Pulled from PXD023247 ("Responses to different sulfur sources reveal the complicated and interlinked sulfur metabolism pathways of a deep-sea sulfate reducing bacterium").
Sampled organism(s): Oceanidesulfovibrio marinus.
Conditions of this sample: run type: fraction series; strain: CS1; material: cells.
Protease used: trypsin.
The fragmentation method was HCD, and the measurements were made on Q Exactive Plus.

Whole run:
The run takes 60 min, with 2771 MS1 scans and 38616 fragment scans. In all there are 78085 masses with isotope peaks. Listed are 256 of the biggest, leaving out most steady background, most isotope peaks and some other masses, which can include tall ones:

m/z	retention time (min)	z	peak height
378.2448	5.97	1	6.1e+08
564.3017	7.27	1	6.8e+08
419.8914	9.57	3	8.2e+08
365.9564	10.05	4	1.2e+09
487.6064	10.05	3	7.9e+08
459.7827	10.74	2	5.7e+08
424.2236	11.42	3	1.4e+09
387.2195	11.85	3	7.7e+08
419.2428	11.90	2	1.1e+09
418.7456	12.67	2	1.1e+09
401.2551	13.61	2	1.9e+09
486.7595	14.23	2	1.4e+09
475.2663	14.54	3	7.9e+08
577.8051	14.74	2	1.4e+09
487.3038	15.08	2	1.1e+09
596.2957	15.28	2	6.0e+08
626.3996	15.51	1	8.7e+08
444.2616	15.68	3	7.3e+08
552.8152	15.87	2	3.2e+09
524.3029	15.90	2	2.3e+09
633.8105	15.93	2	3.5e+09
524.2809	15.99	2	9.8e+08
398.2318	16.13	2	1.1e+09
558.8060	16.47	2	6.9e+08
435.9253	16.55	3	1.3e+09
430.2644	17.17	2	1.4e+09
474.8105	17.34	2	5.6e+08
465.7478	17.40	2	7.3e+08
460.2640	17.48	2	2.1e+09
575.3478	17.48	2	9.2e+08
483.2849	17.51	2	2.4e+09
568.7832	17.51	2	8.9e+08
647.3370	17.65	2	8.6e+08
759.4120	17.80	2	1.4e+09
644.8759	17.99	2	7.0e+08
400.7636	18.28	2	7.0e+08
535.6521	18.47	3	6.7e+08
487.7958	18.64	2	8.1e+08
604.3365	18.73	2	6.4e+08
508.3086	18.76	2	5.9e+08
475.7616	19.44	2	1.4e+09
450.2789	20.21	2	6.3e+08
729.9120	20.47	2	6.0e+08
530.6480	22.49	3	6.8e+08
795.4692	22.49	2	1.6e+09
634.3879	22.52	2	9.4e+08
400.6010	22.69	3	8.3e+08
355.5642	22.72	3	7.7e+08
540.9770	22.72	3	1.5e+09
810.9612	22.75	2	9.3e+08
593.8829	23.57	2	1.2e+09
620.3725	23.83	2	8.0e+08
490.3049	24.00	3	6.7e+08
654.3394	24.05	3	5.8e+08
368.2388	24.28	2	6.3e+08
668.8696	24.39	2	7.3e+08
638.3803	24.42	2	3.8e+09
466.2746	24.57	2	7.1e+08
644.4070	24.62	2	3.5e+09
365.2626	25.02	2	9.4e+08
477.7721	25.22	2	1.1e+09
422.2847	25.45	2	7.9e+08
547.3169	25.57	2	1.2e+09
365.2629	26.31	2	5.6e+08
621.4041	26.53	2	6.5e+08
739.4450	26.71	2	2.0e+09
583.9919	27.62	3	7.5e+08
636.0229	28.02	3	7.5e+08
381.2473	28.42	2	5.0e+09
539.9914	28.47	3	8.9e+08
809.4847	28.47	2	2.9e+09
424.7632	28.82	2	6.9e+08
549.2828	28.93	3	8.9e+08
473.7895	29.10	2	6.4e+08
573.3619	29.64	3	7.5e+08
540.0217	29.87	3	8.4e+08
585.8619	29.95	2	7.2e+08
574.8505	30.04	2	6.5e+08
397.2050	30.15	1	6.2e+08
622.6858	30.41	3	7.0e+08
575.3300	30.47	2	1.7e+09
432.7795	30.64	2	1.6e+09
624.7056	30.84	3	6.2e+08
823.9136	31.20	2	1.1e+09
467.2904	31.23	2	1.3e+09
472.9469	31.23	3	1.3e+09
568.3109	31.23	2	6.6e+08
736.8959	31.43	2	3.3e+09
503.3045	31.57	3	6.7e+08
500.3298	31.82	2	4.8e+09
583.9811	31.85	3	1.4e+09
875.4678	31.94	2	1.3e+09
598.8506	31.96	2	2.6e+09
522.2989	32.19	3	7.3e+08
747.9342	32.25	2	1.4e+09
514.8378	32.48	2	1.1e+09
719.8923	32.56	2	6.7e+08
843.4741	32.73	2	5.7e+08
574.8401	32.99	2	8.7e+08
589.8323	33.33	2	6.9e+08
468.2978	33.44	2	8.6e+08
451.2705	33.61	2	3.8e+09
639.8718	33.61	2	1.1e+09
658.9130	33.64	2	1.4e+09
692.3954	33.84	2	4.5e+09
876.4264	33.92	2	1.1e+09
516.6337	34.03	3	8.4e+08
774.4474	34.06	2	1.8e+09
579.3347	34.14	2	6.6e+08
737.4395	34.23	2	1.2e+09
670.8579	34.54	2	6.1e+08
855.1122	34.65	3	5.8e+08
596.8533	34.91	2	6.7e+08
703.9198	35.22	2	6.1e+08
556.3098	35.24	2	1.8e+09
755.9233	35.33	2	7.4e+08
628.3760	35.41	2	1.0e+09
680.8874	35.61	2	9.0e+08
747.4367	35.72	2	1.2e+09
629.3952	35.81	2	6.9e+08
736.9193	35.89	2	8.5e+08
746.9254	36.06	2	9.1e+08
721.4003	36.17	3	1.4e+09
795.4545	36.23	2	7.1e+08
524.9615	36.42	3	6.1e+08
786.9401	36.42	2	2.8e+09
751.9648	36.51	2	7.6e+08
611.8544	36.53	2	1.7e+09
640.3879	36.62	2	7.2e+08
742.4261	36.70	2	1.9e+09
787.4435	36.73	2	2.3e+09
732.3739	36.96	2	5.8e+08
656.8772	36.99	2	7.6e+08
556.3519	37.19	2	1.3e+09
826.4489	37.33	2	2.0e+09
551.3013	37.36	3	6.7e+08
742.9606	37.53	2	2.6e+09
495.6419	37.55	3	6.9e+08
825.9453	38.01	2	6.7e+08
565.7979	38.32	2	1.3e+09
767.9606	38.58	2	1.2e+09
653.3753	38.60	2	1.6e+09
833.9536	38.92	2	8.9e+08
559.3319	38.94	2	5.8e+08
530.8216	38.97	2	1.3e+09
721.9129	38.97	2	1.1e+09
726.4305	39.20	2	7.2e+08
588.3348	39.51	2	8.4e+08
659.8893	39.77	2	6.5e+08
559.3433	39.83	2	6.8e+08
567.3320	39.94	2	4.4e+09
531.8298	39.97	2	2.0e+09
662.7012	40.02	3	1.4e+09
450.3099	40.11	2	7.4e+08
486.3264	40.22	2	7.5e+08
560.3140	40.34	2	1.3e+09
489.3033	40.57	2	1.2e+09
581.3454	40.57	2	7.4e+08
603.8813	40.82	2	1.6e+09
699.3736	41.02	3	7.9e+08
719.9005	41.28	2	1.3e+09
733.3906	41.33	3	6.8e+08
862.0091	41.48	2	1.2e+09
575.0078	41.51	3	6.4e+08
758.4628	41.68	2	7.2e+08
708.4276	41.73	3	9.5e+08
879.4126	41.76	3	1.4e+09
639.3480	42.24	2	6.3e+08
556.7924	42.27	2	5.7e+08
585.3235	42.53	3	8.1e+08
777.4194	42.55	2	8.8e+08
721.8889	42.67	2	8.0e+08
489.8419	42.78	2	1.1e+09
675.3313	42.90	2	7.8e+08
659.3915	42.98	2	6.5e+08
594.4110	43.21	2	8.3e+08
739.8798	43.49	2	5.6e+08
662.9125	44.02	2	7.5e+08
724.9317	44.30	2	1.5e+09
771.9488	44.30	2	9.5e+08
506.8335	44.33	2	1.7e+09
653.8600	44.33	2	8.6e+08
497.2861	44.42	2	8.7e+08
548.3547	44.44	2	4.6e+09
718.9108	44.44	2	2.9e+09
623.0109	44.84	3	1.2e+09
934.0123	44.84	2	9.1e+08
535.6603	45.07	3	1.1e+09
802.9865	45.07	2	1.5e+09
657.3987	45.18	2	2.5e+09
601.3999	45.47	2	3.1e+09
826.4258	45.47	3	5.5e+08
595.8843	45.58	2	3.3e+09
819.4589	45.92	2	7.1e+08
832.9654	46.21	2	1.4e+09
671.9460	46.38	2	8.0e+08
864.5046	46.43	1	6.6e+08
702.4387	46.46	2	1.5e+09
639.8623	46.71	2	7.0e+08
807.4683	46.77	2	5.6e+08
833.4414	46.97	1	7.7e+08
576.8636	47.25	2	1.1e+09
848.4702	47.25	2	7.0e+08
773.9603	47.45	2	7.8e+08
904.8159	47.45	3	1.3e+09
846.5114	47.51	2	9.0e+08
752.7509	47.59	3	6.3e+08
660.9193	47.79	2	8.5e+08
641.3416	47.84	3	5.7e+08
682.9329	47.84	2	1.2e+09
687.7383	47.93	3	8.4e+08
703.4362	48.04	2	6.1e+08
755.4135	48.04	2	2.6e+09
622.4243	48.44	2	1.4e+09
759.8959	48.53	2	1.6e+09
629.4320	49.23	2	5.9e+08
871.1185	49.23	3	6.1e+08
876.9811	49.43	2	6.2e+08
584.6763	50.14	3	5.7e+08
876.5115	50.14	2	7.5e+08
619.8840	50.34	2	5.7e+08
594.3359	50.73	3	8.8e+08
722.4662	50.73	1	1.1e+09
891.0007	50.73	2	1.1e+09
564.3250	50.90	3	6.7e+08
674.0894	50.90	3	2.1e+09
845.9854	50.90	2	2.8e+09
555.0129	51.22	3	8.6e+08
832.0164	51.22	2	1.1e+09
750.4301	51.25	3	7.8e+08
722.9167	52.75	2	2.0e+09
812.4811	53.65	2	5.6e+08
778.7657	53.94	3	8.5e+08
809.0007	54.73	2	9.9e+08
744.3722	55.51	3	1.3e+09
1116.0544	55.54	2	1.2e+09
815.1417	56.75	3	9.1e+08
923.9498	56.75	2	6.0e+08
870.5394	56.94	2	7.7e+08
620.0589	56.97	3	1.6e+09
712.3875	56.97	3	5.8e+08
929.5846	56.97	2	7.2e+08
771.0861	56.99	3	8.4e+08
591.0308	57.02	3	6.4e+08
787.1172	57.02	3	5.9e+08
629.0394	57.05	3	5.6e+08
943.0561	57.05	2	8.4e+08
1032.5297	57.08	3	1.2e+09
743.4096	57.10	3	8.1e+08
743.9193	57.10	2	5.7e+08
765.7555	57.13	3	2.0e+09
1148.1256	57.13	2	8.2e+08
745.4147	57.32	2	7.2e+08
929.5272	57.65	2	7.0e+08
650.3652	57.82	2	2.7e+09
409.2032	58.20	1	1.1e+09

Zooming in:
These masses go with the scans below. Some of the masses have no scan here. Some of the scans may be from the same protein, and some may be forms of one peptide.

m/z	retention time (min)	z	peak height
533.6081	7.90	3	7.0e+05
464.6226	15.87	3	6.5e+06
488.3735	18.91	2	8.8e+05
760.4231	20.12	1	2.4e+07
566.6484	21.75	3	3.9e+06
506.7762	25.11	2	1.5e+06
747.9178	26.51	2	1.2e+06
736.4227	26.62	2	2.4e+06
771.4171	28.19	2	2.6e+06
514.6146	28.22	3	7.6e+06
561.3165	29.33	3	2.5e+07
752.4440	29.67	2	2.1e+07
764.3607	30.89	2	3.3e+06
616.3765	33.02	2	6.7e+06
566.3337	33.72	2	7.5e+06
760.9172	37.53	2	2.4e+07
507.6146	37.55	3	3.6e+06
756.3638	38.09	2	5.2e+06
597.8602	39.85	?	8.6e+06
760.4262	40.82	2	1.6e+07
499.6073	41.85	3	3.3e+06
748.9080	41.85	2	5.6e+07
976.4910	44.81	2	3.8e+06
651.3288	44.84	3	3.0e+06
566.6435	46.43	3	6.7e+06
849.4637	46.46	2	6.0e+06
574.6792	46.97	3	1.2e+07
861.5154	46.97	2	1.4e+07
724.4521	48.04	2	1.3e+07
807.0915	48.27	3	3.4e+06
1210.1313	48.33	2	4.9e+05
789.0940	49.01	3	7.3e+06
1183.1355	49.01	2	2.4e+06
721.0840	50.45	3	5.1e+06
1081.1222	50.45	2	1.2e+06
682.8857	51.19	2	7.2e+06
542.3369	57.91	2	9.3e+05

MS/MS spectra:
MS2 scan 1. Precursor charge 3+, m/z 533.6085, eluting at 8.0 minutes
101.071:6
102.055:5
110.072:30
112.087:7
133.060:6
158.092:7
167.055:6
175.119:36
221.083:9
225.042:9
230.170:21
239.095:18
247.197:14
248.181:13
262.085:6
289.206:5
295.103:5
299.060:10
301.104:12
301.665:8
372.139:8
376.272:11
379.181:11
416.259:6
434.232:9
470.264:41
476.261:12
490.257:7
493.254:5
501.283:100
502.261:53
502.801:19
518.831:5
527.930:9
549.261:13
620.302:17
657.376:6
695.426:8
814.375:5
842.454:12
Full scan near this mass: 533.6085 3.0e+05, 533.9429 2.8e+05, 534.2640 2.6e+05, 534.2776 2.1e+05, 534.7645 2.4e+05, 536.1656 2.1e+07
Fragment assignments:
imm(Q)	101.071
imm(E)	102.055
imm(H)	110.072
imm(R-NH3)	112.087
y1-NH3	158.092
y1	175.119
tag ion	230.170
y7^2	379.181
y4	434.232
b7^2	490.257
prec-NH3^3	527.930
y5	549.261
y6	620.302
b4	657.376
y8	814.375
b6	842.454
Assignment: [TMT6plex]-LQGEQGHADTSAR
Conf.: confident

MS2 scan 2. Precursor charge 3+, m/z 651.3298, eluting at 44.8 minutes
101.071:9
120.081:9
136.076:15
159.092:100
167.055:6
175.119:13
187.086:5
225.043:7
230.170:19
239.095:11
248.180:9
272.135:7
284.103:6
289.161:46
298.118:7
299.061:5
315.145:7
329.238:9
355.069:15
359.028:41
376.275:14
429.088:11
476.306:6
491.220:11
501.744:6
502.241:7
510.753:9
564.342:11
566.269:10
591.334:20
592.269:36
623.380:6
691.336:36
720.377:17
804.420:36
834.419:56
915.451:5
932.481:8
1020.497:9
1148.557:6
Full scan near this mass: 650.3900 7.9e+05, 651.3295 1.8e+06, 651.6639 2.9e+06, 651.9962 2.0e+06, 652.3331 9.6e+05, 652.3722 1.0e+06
Fragment assignments:
imm(Q)	101.071
imm(F)	120.081
imm(W)	159.092
y1	175.119
tag ion	230.170
y2-NH3	272.135
y2	289.161
internal-WQ	315.145
b1	329.238
b2	476.306
y4	491.220
b3	591.334
y5	592.269
y6	691.336
b4	720.377
y7	804.420
b5	834.419
y8-NH3	915.451
y8	932.481
b6	1020.497
b7	1148.557
Assignment: [TMT6plex]-VFDENWQLVTSDNR
Conf.: confident

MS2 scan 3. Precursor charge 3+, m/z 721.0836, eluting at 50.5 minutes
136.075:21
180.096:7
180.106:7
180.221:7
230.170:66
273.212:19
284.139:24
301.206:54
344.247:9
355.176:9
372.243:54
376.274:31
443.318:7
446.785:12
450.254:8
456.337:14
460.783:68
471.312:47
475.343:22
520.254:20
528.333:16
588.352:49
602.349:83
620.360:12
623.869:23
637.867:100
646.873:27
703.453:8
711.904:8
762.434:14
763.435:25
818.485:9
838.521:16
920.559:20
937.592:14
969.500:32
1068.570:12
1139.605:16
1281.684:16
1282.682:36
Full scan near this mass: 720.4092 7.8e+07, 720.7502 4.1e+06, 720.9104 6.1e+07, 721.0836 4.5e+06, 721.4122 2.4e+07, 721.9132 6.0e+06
Fragment assignments:
imm(Y)	136.075
tag ion	230.170
y1	376.274
b2	456.337
y2	475.343
y4	703.453
y5	818.485
b6	838.521
b7	937.592
Assignment: [TMT6plex]-LIPVGEVYNQDDLVK[TMT6plex] selected as M+1
Conf.: fairly confident

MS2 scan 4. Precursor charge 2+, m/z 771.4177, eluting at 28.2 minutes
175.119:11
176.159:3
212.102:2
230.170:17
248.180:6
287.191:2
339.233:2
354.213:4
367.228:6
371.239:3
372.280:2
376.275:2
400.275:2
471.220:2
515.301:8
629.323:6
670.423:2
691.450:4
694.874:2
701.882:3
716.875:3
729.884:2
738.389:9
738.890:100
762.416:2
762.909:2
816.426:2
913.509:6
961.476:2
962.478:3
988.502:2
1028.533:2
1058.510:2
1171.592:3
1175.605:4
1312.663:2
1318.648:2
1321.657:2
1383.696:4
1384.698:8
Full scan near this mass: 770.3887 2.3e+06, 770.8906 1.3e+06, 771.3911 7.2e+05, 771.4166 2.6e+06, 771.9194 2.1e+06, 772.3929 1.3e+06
Fragment assignments:
y1	175.119
tag ion	230.170
a1	339.233
y3-NH3	354.213
b1	367.228
y3	371.239
b6-H2O^2	471.220
b3	629.323
y6	670.423
prec-H2O^2	762.416
prec-NH3^2	762.909
y8	913.509
y9	1028.533
b7	1058.510
b8	1171.592
y10	1175.605
Assignment: [TMT6plex]-HFDNESVLPVR
Conf.: confident

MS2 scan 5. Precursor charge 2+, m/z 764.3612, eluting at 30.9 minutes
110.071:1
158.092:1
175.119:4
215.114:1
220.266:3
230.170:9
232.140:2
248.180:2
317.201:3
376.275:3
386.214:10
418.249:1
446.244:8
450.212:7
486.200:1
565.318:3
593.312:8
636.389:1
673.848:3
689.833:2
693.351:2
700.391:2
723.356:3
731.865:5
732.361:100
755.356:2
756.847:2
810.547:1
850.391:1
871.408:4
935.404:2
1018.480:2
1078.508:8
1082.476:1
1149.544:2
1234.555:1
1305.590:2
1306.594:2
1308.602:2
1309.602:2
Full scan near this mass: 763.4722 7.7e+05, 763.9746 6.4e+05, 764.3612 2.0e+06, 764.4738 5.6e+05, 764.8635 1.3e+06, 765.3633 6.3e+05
Fragment assignments:
y1-NH3	158.092
y1	175.119
y2-NH3	215.114
tag ion	230.170
y2	232.140
b1	317.201
y4-CH4SO	386.214
a2	418.249
b2	446.244
y4	450.212
internal-PC[Carbamidomethyl]LD	486.200
a3	565.318
b3	593.312
prec-CH4SO^2	732.361
prec-H2O^2	755.356
b5	850.391
y8-CH4SO	871.408
y8	935.404
y9-CH4SO	1018.480
b7	1078.508
y9	1082.476
b8	1149.544
Assignment: [TMT6plex]-SEFPC[Carbamidomethyl]LDAM[Oxidation]GR
Conf.: confident

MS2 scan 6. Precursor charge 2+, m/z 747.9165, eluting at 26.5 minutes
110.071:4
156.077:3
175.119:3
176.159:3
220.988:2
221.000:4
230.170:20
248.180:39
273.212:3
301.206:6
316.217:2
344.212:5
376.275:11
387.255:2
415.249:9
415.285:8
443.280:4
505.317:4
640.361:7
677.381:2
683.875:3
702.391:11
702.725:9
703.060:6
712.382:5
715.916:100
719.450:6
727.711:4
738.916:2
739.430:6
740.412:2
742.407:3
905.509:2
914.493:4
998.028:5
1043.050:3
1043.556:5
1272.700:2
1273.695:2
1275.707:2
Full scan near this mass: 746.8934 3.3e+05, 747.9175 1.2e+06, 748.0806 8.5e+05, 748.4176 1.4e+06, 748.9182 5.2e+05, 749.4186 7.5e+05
Fragment assignments:
tag ion	230.170
a1	316.217
b1	344.212
y1	376.275
a2	415.285
b2	443.280
y2	505.317
b5-CH4SO	712.382
prec-CH4SO^2	715.916
y4	719.450
prec-H2O^2	738.916
y6	905.509
Assignment: [TMT6plex]-NVM[Oxidation]ADLTEK[TMT6plex]
Conf.: fairly confident

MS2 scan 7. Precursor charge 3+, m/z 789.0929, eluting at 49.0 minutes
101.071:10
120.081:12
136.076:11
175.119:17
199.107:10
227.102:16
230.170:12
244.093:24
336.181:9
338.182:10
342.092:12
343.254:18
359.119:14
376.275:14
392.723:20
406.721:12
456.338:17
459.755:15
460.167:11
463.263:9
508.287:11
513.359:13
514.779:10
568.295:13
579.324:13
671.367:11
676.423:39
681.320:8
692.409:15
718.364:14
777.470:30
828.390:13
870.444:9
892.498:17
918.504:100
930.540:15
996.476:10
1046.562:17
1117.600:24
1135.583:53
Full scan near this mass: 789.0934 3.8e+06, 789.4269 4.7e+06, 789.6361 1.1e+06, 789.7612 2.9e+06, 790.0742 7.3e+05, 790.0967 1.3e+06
Fragment assignments:
imm(Q)	101.071
imm(Y)	136.076
y1	175.119
internal-PE-CO	199.107
internal-PE	227.102
tag ion	230.170
internal-DQ	244.093
y2	338.182
b1	343.254
internal-DQD	359.119
b2	456.338
y8^2	459.755
internal-TDQD	460.167
y4	508.287
b3	513.359
y9-H2O^2	514.779
y5	579.324
b4	676.423
y6	692.409
b5	777.470
b6	892.498
y8	918.504
y9	1046.562
y10	1117.600
b8	1135.583
Assignment: [TMT6plex]-IIGYTDQDIAQPELAAVYR
Conf.: confident

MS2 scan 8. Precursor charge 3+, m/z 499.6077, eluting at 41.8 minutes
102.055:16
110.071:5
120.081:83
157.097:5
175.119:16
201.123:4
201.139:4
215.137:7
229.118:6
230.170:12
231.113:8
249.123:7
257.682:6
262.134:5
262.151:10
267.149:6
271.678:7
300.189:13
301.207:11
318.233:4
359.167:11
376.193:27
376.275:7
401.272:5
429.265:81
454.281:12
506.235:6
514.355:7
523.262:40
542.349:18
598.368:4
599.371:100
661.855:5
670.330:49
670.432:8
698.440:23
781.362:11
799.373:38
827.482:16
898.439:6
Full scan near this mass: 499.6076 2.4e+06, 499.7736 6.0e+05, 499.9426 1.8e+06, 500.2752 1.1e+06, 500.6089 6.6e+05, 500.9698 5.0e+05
Fragment assignments:
imm(E)	102.055
imm(F)	120.081
internal-GV	157.097
y1	175.119
internal-VE-CO	201.123
internal-VE	229.118
tag ion	230.170
y4^2	262.134
y2	262.151
b1	301.207
y3-NH3	359.167
y3	376.193
a2	401.272
b2	429.265
y4-NH3	506.235
a3	514.355
y4	523.262
b3	542.349
b4	599.371
y5	670.330
b5	698.440
y6-H2O	781.362
y6	799.373
b6	827.482
y7	898.439
Assignment: [TMT6plex]-AQIGVEFFNSR
Conf.: confident

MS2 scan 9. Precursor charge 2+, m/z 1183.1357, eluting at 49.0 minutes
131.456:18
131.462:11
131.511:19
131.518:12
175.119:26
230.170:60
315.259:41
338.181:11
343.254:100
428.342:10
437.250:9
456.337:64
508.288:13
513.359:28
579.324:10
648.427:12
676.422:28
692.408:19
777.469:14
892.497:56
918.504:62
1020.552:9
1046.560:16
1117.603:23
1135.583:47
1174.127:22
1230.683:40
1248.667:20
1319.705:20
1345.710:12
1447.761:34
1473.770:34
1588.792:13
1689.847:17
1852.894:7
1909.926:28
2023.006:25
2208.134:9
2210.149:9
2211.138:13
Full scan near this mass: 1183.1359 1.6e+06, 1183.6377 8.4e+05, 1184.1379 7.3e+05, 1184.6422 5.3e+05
The same neutral mass as scan 7, in a different charge state and at about the same time. Recurring here: scan 7's y1, y2, y4, y5, y6, y8, y9 and y10.
Fragment assignments:
y1	175.119
tag ion	230.170
a1	315.259
y2	338.181
b1	343.254
a2	428.342
y3	437.250
b2	456.337
y4	508.288
b3	513.359
y5	579.324
a4	648.427
b4	676.422
y6	692.408
b5	777.469
b6	892.497
y8	918.504
b7	1020.552
y9	1046.560
y10	1117.603
b8	1135.583
prec-H2O^2	1174.127
y11	1230.683
b9	1248.667
b10	1319.705
y12	1345.710
b11	1447.761
y13	1473.770
y14	1588.792
y15	1689.847
y16	1852.894
y17	1909.926
y18	2023.006
Assignment: [TMT6plex]-IIGYTDQDIAQPELAAVYR
Conf.: confident

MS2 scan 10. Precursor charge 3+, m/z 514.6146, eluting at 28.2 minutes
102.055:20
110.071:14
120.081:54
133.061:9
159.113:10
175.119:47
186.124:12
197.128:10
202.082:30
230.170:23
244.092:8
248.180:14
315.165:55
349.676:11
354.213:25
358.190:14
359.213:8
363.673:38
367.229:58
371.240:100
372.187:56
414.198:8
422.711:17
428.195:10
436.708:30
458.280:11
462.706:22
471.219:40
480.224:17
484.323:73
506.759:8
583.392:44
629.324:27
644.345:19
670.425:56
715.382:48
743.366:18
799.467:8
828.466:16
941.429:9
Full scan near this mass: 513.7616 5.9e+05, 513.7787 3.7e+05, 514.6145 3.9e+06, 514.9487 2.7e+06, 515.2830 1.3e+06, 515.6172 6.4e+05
Same neutral mass as scan 4, at another charge and at about the same time. The peaks in common include that scan's b1, b3, y1, y3 and y6.
Fragment assignments:
imm(E)	102.055
imm(H)	110.071
imm(F)	120.081
y1	175.119
y3^2	186.124
internal-PV	197.128
tag ion	230.170
internal-NE	244.092
b3^2	315.165
y3-NH3	354.213
b4-NH3^2	363.673
b1	367.229
y3	371.240
b4^2	372.187
b5-NH3^2	428.195
b5^2	436.708
b6-H2O^2	471.219
b6^2	480.224
y4	484.323
y5	583.392
b3	629.324
y6	670.425
b4	743.366
y7	799.467
b6-H2O	941.429
Assignment: [TMT6plex]-HFDNESVLPVR
Conf.: confident

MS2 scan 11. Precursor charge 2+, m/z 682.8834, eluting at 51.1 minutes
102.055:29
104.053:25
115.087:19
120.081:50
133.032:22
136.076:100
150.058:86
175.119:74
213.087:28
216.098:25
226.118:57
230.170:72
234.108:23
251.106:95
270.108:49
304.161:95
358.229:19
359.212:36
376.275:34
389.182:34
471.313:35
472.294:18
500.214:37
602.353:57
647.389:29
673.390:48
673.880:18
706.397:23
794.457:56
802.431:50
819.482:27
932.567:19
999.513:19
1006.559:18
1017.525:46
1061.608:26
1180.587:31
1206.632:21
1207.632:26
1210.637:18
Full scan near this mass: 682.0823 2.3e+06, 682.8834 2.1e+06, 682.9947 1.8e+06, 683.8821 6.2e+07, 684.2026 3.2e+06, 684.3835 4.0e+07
Fragment assignments:
imm(E)	102.055
imm(F)	120.081
y1	175.119
tag ion	230.170
y2	304.161
b1	359.212
b2	472.294
prec-H2O^2	673.880
b4	706.397
b5	819.482
b6	932.567
y8	1006.559
b7	1061.608
Assignment: [TMT6plex]-EIFSLLEER
Conf.: confident

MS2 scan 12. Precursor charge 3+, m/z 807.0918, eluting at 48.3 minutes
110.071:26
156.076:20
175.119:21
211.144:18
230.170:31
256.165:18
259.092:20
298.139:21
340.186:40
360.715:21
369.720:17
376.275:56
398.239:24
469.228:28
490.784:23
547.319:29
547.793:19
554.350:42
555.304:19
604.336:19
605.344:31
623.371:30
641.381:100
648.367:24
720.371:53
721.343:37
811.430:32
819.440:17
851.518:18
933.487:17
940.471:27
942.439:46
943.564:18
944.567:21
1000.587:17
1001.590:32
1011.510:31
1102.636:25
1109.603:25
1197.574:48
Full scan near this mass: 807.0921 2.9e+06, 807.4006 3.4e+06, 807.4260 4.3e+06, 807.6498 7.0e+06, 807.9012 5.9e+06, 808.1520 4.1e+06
Fragment assignments:
y1	175.119
tag ion	230.170
internal-PLE	340.186
internal-PLEE	469.228
y5	547.319
b4	554.350
b5-H2O	623.371
b5	641.381
y6	648.367
y7	811.430
b7	851.518
y8	940.471
y9	1011.510
b9	1109.603
y11	1197.574
Assignment: [TMT6plex]-GAPVSPLEELGEAEYTGTTIR
Conf.: confident

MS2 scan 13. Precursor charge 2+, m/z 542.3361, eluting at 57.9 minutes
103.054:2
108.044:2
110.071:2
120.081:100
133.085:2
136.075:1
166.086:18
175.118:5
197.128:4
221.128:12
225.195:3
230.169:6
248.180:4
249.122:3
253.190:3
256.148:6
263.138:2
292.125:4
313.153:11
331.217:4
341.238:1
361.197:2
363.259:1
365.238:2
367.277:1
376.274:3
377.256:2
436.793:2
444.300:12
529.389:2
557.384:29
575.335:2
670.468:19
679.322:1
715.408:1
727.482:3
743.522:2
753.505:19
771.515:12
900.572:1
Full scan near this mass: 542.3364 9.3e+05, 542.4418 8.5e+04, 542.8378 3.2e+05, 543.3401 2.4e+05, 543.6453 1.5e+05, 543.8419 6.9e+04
Fragment assignments:
imm(F)	120.081
y1	166.086
internal-TF-CO	221.128
tag ion	230.169
internal-TF	249.122
y2	313.153
b1	331.217
b2	444.300
a3	529.389
b3	557.384
b4	670.468
a5	743.522
b5-H2O	753.505
b5	771.515
b6-H2O	900.572
Assignment: [TMT6plex]-TLLLTFF
Conf.: confident

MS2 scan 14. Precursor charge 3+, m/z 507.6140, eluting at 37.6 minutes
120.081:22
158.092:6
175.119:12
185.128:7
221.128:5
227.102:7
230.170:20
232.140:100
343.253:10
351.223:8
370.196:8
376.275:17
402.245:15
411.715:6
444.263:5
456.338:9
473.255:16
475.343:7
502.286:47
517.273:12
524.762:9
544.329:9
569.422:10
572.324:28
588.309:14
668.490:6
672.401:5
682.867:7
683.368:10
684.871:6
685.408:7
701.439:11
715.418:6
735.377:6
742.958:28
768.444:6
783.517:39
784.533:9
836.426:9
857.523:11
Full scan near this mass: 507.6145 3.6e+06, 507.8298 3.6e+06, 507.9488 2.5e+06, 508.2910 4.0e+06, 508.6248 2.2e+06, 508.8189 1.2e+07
Fragment assignments:
imm(F)	120.081
y1-NH3	158.092
y1	175.119
tag ion	230.170
y3	402.245
b2	473.255
y4	517.273
a3	544.329
b3	572.324
y5	588.309
b4	685.408
y6	735.377
b5-H2O	768.444
y7	836.426
Assignment: [TMT6plex]-ENVLTFAN[Deamidated]NIR
Conf.: confident

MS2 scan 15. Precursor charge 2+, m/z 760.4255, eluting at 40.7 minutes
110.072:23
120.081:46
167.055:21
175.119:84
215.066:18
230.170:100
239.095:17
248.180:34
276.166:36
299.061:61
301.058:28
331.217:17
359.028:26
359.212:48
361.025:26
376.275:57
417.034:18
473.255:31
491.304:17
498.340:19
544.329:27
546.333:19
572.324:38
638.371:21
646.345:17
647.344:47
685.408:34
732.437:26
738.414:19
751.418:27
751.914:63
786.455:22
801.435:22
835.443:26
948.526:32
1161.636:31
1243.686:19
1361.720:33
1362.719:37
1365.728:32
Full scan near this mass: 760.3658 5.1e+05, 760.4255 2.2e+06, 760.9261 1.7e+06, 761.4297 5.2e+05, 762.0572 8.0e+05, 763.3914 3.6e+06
Relative to scan 14, this peptide measures about 0.98 Da lighter. The peaks in common include scan 14's b2, b3, b4 and y1. Shifted by that mass: scan 14's y7 to 835.443.
Fragment assignments:
imm(F)	120.081
y1	175.119
tag ion	230.170
a1	331.217
b1	359.212
b2	473.255
a3	544.329
b3	572.324
b4	685.408
prec-H2O^2	751.418
prec-NH3^2	751.914
b5	786.455
y7	835.443
y8	948.526
y10	1161.636
Assignment: [TMT6plex]-ENVLTFANNIR
Conf.: confident

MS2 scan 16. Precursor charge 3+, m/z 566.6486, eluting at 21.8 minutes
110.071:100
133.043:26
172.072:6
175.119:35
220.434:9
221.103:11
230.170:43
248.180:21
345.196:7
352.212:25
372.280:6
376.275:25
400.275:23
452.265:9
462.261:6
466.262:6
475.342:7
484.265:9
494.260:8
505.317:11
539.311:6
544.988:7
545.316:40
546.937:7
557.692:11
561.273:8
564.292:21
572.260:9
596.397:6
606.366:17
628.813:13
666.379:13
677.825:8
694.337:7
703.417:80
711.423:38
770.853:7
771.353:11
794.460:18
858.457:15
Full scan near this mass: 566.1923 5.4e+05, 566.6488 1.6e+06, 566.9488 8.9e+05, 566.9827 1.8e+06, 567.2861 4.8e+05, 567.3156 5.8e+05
Fragment assignments:
imm(H)	110.071
tag ion	230.170
y4^2	352.212
a2	372.280
y1	376.275
b2	400.275
y6-CH4SO^2	462.261
y6^2	494.260
y2	505.317
prec-CH4SO^3	545.316
b4	596.397
y3	606.366
y4	703.417
b5	711.423
b6-CH4SO	794.460
b6	858.457
Assignment: [TMT6plex]-GIPVDM[Oxidation]HPTEK[TMT6plex]
Conf.: confident

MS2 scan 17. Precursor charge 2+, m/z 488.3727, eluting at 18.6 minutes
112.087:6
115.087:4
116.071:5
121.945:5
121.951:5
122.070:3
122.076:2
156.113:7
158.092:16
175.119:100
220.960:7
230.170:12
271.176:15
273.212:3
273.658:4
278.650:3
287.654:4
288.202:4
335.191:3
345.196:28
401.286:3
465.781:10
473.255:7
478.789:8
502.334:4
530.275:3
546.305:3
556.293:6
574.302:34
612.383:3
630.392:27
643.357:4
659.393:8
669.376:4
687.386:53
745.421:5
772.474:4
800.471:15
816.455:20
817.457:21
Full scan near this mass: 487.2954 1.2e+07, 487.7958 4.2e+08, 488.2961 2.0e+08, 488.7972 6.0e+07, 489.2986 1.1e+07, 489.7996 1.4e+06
Fragment assignments: -
Assignment: unknown

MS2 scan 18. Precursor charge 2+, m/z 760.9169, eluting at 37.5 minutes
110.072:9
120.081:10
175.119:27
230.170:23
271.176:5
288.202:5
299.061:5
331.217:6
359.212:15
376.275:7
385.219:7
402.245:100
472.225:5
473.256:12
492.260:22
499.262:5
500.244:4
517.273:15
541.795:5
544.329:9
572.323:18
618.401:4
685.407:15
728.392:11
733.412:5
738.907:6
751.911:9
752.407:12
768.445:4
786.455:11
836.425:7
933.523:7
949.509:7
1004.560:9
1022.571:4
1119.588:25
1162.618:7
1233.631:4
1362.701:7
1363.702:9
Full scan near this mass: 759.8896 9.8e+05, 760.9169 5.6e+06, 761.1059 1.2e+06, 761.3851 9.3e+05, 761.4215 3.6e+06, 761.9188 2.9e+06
Same neutral mass as scan 14, in a different charge state and at about the same time. The peaks in common include scan 14's b2, b3, b4, y1, y3, y4 and y7.
Fragment assignments:
imm(F)	120.081
y1	175.119
tag ion	230.170
y2-NH3	271.176
y2	288.202
a1	331.217
b1	359.212
y3-NH3	385.219
y3	402.245
b2	473.256
y4-H2O	499.262
y4-NH3	500.244
y4	517.273
a3	544.329
b3	572.323
b4	685.407
prec-H2O^2	751.911
prec-NH3^2	752.407
b5-H2O	768.445
b5	786.455
y7	836.425
b6	933.523
y8	949.509
b7	1004.560
b8	1119.588
y10	1162.618
b9	1233.631
Assignment: [TMT6plex]-ENVLTFAN[Deamidated]NIR
Conf.: confident

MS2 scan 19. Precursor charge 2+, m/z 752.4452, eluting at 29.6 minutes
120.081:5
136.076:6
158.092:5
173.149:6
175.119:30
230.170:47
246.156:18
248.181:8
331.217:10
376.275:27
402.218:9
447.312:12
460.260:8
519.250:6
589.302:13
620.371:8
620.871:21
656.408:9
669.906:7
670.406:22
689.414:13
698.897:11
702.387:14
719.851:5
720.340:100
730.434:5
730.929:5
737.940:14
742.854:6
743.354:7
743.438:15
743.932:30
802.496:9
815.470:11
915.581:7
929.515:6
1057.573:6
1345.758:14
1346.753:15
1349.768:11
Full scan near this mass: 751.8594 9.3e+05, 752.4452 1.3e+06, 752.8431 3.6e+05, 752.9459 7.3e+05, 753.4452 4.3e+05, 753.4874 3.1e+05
Fragment assignments:
tag ion	230.170
b1	331.217
y1	376.275
y2	447.312
b2	460.260
b3	589.302
y4	689.414
b4	702.387
prec-H2O^2	743.438
prec-NH3^2	743.932
y5	802.496
b5	815.470
y6	915.581
b6	929.515
b7	1057.573
Assignment: [TMT6plex]-TEELLNQAK[TMT6plex]
Conf.: confident

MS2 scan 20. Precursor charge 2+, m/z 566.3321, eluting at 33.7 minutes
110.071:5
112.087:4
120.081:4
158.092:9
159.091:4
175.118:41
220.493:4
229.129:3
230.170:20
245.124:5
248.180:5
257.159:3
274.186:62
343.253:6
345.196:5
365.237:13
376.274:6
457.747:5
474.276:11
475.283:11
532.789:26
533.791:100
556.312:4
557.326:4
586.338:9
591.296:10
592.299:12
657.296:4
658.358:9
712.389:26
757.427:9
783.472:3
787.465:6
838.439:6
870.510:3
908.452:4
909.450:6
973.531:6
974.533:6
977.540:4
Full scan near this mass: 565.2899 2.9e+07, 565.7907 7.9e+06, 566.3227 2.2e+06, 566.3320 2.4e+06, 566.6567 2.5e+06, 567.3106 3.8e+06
Fragment assignments:
imm(R-NH3)	112.087
y1-NH3	158.092
y1	175.118
tag ion	230.170
y2-NH3	245.124
b1	345.196
prec-H2O^2	557.326
b4	658.358
b5	757.427
y7	787.465
b6	870.510
Assignment: [TMT6plex]-DALEVLSR
Conf.: confident

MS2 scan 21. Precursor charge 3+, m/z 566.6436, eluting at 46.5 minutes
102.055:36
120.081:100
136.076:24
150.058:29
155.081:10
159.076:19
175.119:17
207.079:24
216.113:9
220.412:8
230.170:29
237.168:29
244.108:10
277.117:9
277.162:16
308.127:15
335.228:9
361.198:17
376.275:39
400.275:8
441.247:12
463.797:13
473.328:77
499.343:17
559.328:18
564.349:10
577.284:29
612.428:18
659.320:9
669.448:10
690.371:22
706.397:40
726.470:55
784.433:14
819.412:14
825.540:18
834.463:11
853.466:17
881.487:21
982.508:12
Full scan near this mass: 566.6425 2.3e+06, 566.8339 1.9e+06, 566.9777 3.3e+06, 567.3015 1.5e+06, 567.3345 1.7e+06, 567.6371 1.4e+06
Fragment assignments:
imm(E)	102.055
imm(F)	120.081
tag ion	230.170
y2^2	237.168
y1	376.275
y2	473.328
b3	559.328
b4	706.397
b5	853.466
b6	982.508
Assignment: [TMT6plex]-LN[Deamidated]TFFEENPK[TMT6plex]
Conf.: fairly confident

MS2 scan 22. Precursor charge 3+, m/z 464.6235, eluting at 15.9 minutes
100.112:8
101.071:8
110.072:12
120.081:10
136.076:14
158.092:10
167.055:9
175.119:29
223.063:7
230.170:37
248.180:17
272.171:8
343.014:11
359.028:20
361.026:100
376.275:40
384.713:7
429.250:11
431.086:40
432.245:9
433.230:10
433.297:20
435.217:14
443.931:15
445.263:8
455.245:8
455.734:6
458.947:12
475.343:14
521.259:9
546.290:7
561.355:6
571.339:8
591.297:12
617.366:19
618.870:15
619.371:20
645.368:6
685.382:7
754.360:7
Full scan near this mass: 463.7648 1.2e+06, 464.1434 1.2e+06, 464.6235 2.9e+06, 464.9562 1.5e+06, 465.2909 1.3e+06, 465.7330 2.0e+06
Fragment assignments:
imm(Q)	101.071
imm(F)	120.081
tag ion	230.170
y1	376.275
prec-NH3^3	458.947
y2	475.343
Assignment: [TMT6plex]-RFAGQQVK[TMT6plex]
Conf.: fairly confident

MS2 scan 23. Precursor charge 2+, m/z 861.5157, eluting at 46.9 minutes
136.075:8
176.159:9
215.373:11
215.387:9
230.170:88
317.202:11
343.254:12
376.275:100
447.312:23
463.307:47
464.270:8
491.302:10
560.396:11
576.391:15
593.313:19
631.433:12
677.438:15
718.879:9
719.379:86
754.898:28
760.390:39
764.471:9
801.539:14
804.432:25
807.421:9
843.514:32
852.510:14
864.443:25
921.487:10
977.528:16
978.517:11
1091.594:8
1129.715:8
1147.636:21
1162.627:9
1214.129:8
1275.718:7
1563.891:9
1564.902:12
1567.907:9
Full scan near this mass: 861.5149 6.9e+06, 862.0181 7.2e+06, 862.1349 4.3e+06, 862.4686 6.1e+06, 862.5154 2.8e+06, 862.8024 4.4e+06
Fragment assignments:
tag ion	230.170
b1	317.202
y1	376.275
y2	447.312
b2	464.270
y3	560.396
b3	593.313
y4	631.433
y6	801.539
prec-H2O^2	852.510
b7	921.487
b8	978.517
b9	1091.594
y10	1129.715
b10	1162.627
b11	1275.718
Assignment: [TMT6plex]-SFEGTGLGLAIAK[TMT6plex]
Conf.: confident

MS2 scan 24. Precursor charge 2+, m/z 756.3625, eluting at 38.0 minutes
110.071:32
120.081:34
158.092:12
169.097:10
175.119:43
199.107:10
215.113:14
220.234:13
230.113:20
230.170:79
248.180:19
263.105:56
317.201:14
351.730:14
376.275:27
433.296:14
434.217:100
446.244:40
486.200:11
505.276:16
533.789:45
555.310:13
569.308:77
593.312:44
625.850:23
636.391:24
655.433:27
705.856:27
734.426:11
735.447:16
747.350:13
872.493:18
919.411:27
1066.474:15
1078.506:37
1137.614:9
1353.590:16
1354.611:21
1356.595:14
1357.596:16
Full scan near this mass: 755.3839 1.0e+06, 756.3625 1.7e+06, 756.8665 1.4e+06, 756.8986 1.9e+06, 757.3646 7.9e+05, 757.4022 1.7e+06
Against scan 5, the neutral mass is about 16.00 Da lighter. Recurring here: scan 5's b1, b2, b3, b7 and y1. Moved by the same mass: that scan's y4 to 434.217, y8 to 919.411, y9 to 1066.474.
Fragment assignments:
imm(F)	120.081
y1-NH3	158.092
y1	175.119
y2-NH3	215.113
tag ion	230.170
b1	317.201
y4	434.217
b2	446.244
internal-PC[Carbamidomethyl]LD	486.200
b3	593.312
prec-H2O^2	747.350
y8	919.411
y9	1066.474
b7	1078.506
Assignment: [TMT6plex]-SEFPC[Carbamidomethyl]LDAMGR
Conf.: confident

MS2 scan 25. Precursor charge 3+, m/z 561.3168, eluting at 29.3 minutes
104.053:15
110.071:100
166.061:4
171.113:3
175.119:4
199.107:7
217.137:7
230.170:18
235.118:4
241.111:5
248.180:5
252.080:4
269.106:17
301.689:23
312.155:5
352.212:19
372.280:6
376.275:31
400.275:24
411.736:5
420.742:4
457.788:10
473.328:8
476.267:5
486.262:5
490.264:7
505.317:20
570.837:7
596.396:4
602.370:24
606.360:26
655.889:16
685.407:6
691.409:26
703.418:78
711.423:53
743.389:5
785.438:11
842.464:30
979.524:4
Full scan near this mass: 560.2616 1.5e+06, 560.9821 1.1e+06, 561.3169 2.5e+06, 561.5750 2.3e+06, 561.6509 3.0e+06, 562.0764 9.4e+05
Compared with scan 16, the neutral mass is about 16.00 Da lighter. Shared peaks include scan 16's b2, b4, b5, y1, y2, y3, y4 and y4^2. Shifted by that mass, divided by the ion's charge: scan 16's b6 to 842.464, y6^2 to 486.262.
Fragment assignments:
imm(M)	104.053
imm(H)	110.071
internal-PT-CO	171.113
internal-PT	199.107
tag ion	230.170
internal-HP	235.118
internal-MH-CO	241.111
internal-MH	269.106
internal-PVD	312.155
y4^2	352.212
a2	372.280
y1	376.275
b2	400.275
y5-H2O^2	411.736
y5^2	420.742
y6^2	486.262
b7^2	490.264
y2	505.317
b4	596.396
y3	606.360
y4-H2O	685.407
y4	703.418
b5	711.423
b6	842.464
b7	979.524
Assignment: [TMT6plex]-GIPVDMHPTEK[TMT6plex]
Conf.: confident

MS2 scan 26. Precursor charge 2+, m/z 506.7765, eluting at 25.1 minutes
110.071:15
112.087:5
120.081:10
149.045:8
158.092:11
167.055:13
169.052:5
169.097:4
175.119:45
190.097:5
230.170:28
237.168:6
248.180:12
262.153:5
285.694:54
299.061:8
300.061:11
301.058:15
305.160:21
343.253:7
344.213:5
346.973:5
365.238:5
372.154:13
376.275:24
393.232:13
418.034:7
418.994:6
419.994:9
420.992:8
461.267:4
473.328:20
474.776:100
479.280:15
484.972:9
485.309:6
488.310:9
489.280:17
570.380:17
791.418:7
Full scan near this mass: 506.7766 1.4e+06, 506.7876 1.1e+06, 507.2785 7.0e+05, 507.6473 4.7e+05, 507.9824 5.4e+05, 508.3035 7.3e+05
Fragment assignments:
imm(R-NH3)	112.087
imm(F)	120.081
y1-NH3	158.092
y1	175.119
tag ion	230.170
y2	262.153
b1	343.253
prec-CH4SO^2	474.776
Assignment: [TMT6plex]-LFGGM[Oxidation]SR
Conf.: tentative

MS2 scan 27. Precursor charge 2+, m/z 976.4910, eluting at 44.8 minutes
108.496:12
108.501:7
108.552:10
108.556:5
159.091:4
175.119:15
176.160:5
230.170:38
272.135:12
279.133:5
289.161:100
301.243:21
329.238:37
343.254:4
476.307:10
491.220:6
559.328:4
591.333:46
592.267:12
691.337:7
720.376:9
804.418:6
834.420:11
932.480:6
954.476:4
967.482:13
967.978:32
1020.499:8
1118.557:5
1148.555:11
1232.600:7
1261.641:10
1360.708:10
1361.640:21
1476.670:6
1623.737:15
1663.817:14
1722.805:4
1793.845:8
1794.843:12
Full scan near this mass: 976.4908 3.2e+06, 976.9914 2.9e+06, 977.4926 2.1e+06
The same neutral mass as scan 2, at another charge and at about the same time. Shared peaks include scan 2's b7, y1, y2, y4, y5, y6, y7 and y8.
Fragment assignments:
imm(W)	159.091
y1	175.119
tag ion	230.170
y2-NH3	272.135
y2	289.161
a1	301.243
b1	329.238
b2	476.307
y4	491.220
b3	591.333
y5	592.267
y6	691.337
b4	720.376
y7	804.418
b5	834.420
y8	932.480
prec-H2O^2	967.482
prec-NH3^2	967.978
b6	1020.499
y9	1118.557
b7	1148.555
y10	1232.600
b8	1261.641
b9	1360.708
y11	1361.640
y12	1476.670
y13	1623.737
b12	1663.817
Assignment: [TMT6plex]-VFDENWQLVTSDNR
Conf.: confident

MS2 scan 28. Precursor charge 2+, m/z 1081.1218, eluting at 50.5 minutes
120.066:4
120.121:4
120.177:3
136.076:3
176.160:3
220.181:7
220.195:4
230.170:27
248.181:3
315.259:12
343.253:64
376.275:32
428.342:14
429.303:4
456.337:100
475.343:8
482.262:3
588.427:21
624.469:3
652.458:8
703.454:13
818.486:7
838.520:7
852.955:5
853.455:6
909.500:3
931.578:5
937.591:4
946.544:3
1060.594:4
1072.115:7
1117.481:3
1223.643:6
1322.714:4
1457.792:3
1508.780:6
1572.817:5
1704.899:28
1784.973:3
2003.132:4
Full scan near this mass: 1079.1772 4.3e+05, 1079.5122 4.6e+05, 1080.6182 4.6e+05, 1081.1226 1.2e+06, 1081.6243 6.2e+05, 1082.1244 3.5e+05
Fragment assignments:
imm(Y)	136.076
tag ion	230.170
a1	315.259
b1	343.253
y1	376.275
a2	428.342
b2	456.337
y2	475.343
internal-PVGEV	482.262
y3	588.427
b4	652.458
y4	703.454
y5	818.486
b6	838.520
y13^2	852.955
y13^2 M+1	853.455
y14^2	909.500
b7	937.591
y6	946.544
y7	1060.594
prec-NH3^2	1072.115
y8	1223.643
y9	1322.714
b11	1457.792
y11	1508.780
b12	1572.817
y13	1704.899
b14	1784.973
Assignment: [TMT6plex]-LIPVGEVYNQDDLVK[TMT6plex] selected as M+1
Conf.: confident

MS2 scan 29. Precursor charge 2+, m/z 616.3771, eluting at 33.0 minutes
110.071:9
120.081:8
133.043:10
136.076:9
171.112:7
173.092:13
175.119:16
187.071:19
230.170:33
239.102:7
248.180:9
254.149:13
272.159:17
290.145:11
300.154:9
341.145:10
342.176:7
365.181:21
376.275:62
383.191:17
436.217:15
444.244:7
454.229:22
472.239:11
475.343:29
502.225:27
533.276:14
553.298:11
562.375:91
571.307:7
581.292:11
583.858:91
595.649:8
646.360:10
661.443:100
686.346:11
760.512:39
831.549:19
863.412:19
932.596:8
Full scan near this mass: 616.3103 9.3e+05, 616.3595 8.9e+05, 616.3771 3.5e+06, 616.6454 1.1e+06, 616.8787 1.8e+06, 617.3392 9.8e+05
Fragment assignments:
internal-GL	171.112
internal-TA	173.092
b2	187.071
tag ion	230.170
a3	272.159
b3	300.154
y1	376.275
b4-H2O	383.191
a5	444.244
b5-H2O	454.229
b5	472.239
y2	475.343
b6-H2O	553.298
y3	562.375
b6	571.307
y4	661.443
y5	760.512
y6	831.549
y7	932.596
Assignment: EGLTAVVSVK[TMT6plex]
Conf.: confident

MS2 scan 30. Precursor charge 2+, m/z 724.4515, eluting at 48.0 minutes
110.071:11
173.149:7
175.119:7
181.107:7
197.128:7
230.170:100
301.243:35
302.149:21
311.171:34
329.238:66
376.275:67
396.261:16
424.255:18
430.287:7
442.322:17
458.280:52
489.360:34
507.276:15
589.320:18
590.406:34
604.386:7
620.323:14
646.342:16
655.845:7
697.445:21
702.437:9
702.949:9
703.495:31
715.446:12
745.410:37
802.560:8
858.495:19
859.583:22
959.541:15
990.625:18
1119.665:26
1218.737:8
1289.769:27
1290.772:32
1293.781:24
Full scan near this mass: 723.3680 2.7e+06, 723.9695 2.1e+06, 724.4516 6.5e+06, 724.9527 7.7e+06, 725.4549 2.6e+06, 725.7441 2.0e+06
Fragment assignments:
tag ion	230.170
a1	301.243
b1	329.238
y1	376.275
b2	458.280
y2	489.360
b3	589.320
y3	590.406
b4	646.342
y4	703.495
prec-H2O^2	715.446
b5	745.410
y5	802.560
b6	858.495
y6	859.583
b7	959.541
y7	990.625
y8	1119.665
Assignment: [TMT6plex]-VEMGVLTLK[TMT6plex]
Conf.: confident

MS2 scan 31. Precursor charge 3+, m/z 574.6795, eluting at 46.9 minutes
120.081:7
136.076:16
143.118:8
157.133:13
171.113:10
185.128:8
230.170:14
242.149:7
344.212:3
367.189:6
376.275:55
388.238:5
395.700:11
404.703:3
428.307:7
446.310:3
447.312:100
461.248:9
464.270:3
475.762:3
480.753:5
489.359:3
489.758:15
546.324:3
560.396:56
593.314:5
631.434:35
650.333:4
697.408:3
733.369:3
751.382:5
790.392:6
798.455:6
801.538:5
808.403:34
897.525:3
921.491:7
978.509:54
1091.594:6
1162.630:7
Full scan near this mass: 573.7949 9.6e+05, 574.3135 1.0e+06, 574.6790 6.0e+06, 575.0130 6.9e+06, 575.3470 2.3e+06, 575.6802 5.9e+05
Same neutral mass as scan 23, at another charge and at about the same time. Recurring here: scan 23's b8, b9, b10, y1, y2, y3, y4 and y6.
Fragment assignments:
imm(F)	120.081
internal-GL-CO	143.118
internal-LA-CO	157.133
internal-GL	171.113
internal-LA	185.128
tag ion	230.170
internal-GLA	242.149
y1	376.275
y2	447.312
b2	464.270
y3	560.396
b3	593.314
y4	631.434
b4	650.333
b5-H2O	733.369
b5	751.382
b6-H2O	790.392
y6	801.538
b6	808.403
b7	921.491
b8	978.509
b9	1091.594
b10	1162.630
Assignment: [TMT6plex]-SFEGTGLGLAIAK[TMT6plex]
Conf.: confident

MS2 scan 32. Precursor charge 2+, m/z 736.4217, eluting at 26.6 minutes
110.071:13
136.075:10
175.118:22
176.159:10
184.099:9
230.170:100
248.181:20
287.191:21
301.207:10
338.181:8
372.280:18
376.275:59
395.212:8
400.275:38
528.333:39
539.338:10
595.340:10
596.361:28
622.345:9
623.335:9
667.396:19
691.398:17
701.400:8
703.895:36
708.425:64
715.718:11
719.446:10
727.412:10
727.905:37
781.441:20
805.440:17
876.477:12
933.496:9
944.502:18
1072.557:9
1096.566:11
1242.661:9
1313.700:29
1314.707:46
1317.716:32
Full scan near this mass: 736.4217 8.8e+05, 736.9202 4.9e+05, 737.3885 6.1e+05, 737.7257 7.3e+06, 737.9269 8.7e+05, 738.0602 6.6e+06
Fragment assignments:
imm(Y)	136.075
tag ion	230.170
b1	287.191
a2	372.280
y1	376.275
b2	400.275
b3	528.333
y2	539.338
y3	596.361
y4	667.396
b4	691.398
prec-H2O^2	727.412
prec-NH3^2	727.905
y5	781.441
b5	805.440
b6	876.477
b7	933.496
y6	944.502
y7	1072.557
b8	1096.566
Assignment: [TMT6plex]-GLQYNAGYK[TMT6plex]
Conf.: confident

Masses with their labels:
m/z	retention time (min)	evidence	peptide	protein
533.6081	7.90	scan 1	[TMT6plex]-LQGEQGHADTSAR	Peptidase M48 domain-containing protein (A0ABX6ND26)
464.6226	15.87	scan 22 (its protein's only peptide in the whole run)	[TMT6plex]-RFAGQQVK[TMT6plex]	rpmA (rests on one peptide)
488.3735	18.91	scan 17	unknown	-
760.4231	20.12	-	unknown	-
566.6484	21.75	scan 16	[TMT6plex]-GIPVDM[Oxidation]HPTEK[TMT6plex]	gyrB
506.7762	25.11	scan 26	[TMT6plex]-LFGGM[Oxidation]SR (uncertain)	Peptidase C39 domain-containing protein (A0ABX6NK89), if the peptide is right
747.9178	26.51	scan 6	[TMT6plex]-NVM[Oxidation]ADLTEK[TMT6plex]	hrcA
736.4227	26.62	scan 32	[TMT6plex]-GLQYNAGYK[TMT6plex]	gyrB
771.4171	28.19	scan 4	[TMT6plex]-HFDNESVLPVR	Peptidase C39 domain-containing protein (A0ABX6NK89)
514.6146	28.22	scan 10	[TMT6plex]-HFDNESVLPVR	Peptidase C39 domain-containing protein (A0ABX6NK89)
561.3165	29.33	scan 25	[TMT6plex]-GIPVDMHPTEK[TMT6plex]	gyrB
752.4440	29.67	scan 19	[TMT6plex]-TEELLNQAK[TMT6plex]	histidine kinase (A0ABX6NF29)
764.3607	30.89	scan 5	[TMT6plex]-SEFPC[Carbamidomethyl]LDAM[Oxidation]GR	Peptidase M48 domain-containing protein (A0ABX6ND26)
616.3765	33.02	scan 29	EGLTAVVSVK[TMT6plex]	gyrB
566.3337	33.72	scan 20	[TMT6plex]-DALEVLSR	histidine kinase (A0ABX6NF29)
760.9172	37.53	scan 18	[TMT6plex]-ENVLTFAN[Deamidated]NIR	gyrB
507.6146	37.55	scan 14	[TMT6plex]-ENVLTFAN[Deamidated]NIR	gyrB
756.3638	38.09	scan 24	[TMT6plex]-SEFPC[Carbamidomethyl]LDAMGR	Peptidase M48 domain-containing protein (A0ABX6ND26)
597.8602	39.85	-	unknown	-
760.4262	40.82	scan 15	[TMT6plex]-ENVLTFANNIR	gyrB
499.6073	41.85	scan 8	[TMT6plex]-AQIGVEFFNSR	gyrB
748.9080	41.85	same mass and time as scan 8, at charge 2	[TMT6plex]-AQIGVEFFNSR	gyrB
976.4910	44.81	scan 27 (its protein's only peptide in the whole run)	[TMT6plex]-VFDENWQLVTSDNR	Uncharacterized protein (A0A6P1ZHH7) (rests on one peptide)
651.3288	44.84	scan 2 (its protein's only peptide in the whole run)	[TMT6plex]-VFDENWQLVTSDNR	Uncharacterized protein (A0A6P1ZHH7) (rests on one peptide)
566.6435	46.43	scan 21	[TMT6plex]-LN[Deamidated]TFFEENPK[TMT6plex]	gyrB
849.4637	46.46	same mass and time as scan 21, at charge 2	[TMT6plex]-LN[Deamidated]TFFEENPK[TMT6plex]	gyrB
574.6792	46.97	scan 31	[TMT6plex]-SFEGTGLGLAIAK[TMT6plex]	histidine kinase (A0ABX6NF29)
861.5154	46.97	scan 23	[TMT6plex]-SFEGTGLGLAIAK[TMT6plex]	histidine kinase (A0ABX6NF29)
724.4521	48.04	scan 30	[TMT6plex]-VEMGVLTLK[TMT6plex]	histidine kinase (A0ABX6NF29)
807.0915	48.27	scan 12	[TMT6plex]-GAPVSPLEELGEAEYTGTTIR	gyrB
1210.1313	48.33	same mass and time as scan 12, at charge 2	[TMT6plex]-GAPVSPLEELGEAEYTGTTIR	gyrB
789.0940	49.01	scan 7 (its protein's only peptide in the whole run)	[TMT6plex]-IIGYTDQDIAQPELAAVYR	Sensory/regulatory protein RpfC (A0A6P1ZGN2) (rests on one peptide)
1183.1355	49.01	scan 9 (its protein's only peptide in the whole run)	[TMT6plex]-IIGYTDQDIAQPELAAVYR	Sensory/regulatory protein RpfC (A0A6P1ZGN2) (rests on one peptide)
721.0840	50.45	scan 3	[TMT6plex]-LIPVGEVYNQDDLVK[TMT6plex] selected as M+1	hrcA
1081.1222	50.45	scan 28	[TMT6plex]-LIPVGEVYNQDDLVK[TMT6plex] selected as M+1	hrcA
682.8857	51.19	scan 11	[TMT6plex]-EIFSLLEER	hrcA
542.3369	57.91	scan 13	[TMT6plex]-TLLLTFF	gyrB

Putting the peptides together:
- Scans 1, 5 and 24: 2 peptides of Peptidase M48 domain-containing protein (E8L03_04555, A0ABX6ND26). These scans cover residues 296-306 and 377-389 of its 473 residues.
- Scans 3, 6, 11 and 28: 3 peptides of Heat-inducible transcription repressor HrcA (hrcA, A0A6P1ZB13). These scans cover residues 46-54, 164-178 and 255-263 of its 344 residues.
- Scans 8, 12, 13, 14, 15, 16, 18, 21, 25, 29 and 32: 8 peptides of DNA gyrase subunit B (gyrB, A0A6P1ZNB8). These scans cover residues 79-89, 150-170, 255-274, 317-326, 357-366, 508-514 and 665-675 of its 799 residues.
- Scans 19, 20, 23, 30 and 31: 4 peptides of histidine kinase (E8L03_04345, A0ABX6NF29). These scans cover residues 212-220, 291-299, 417-429 and 536-543 of its 631 residues.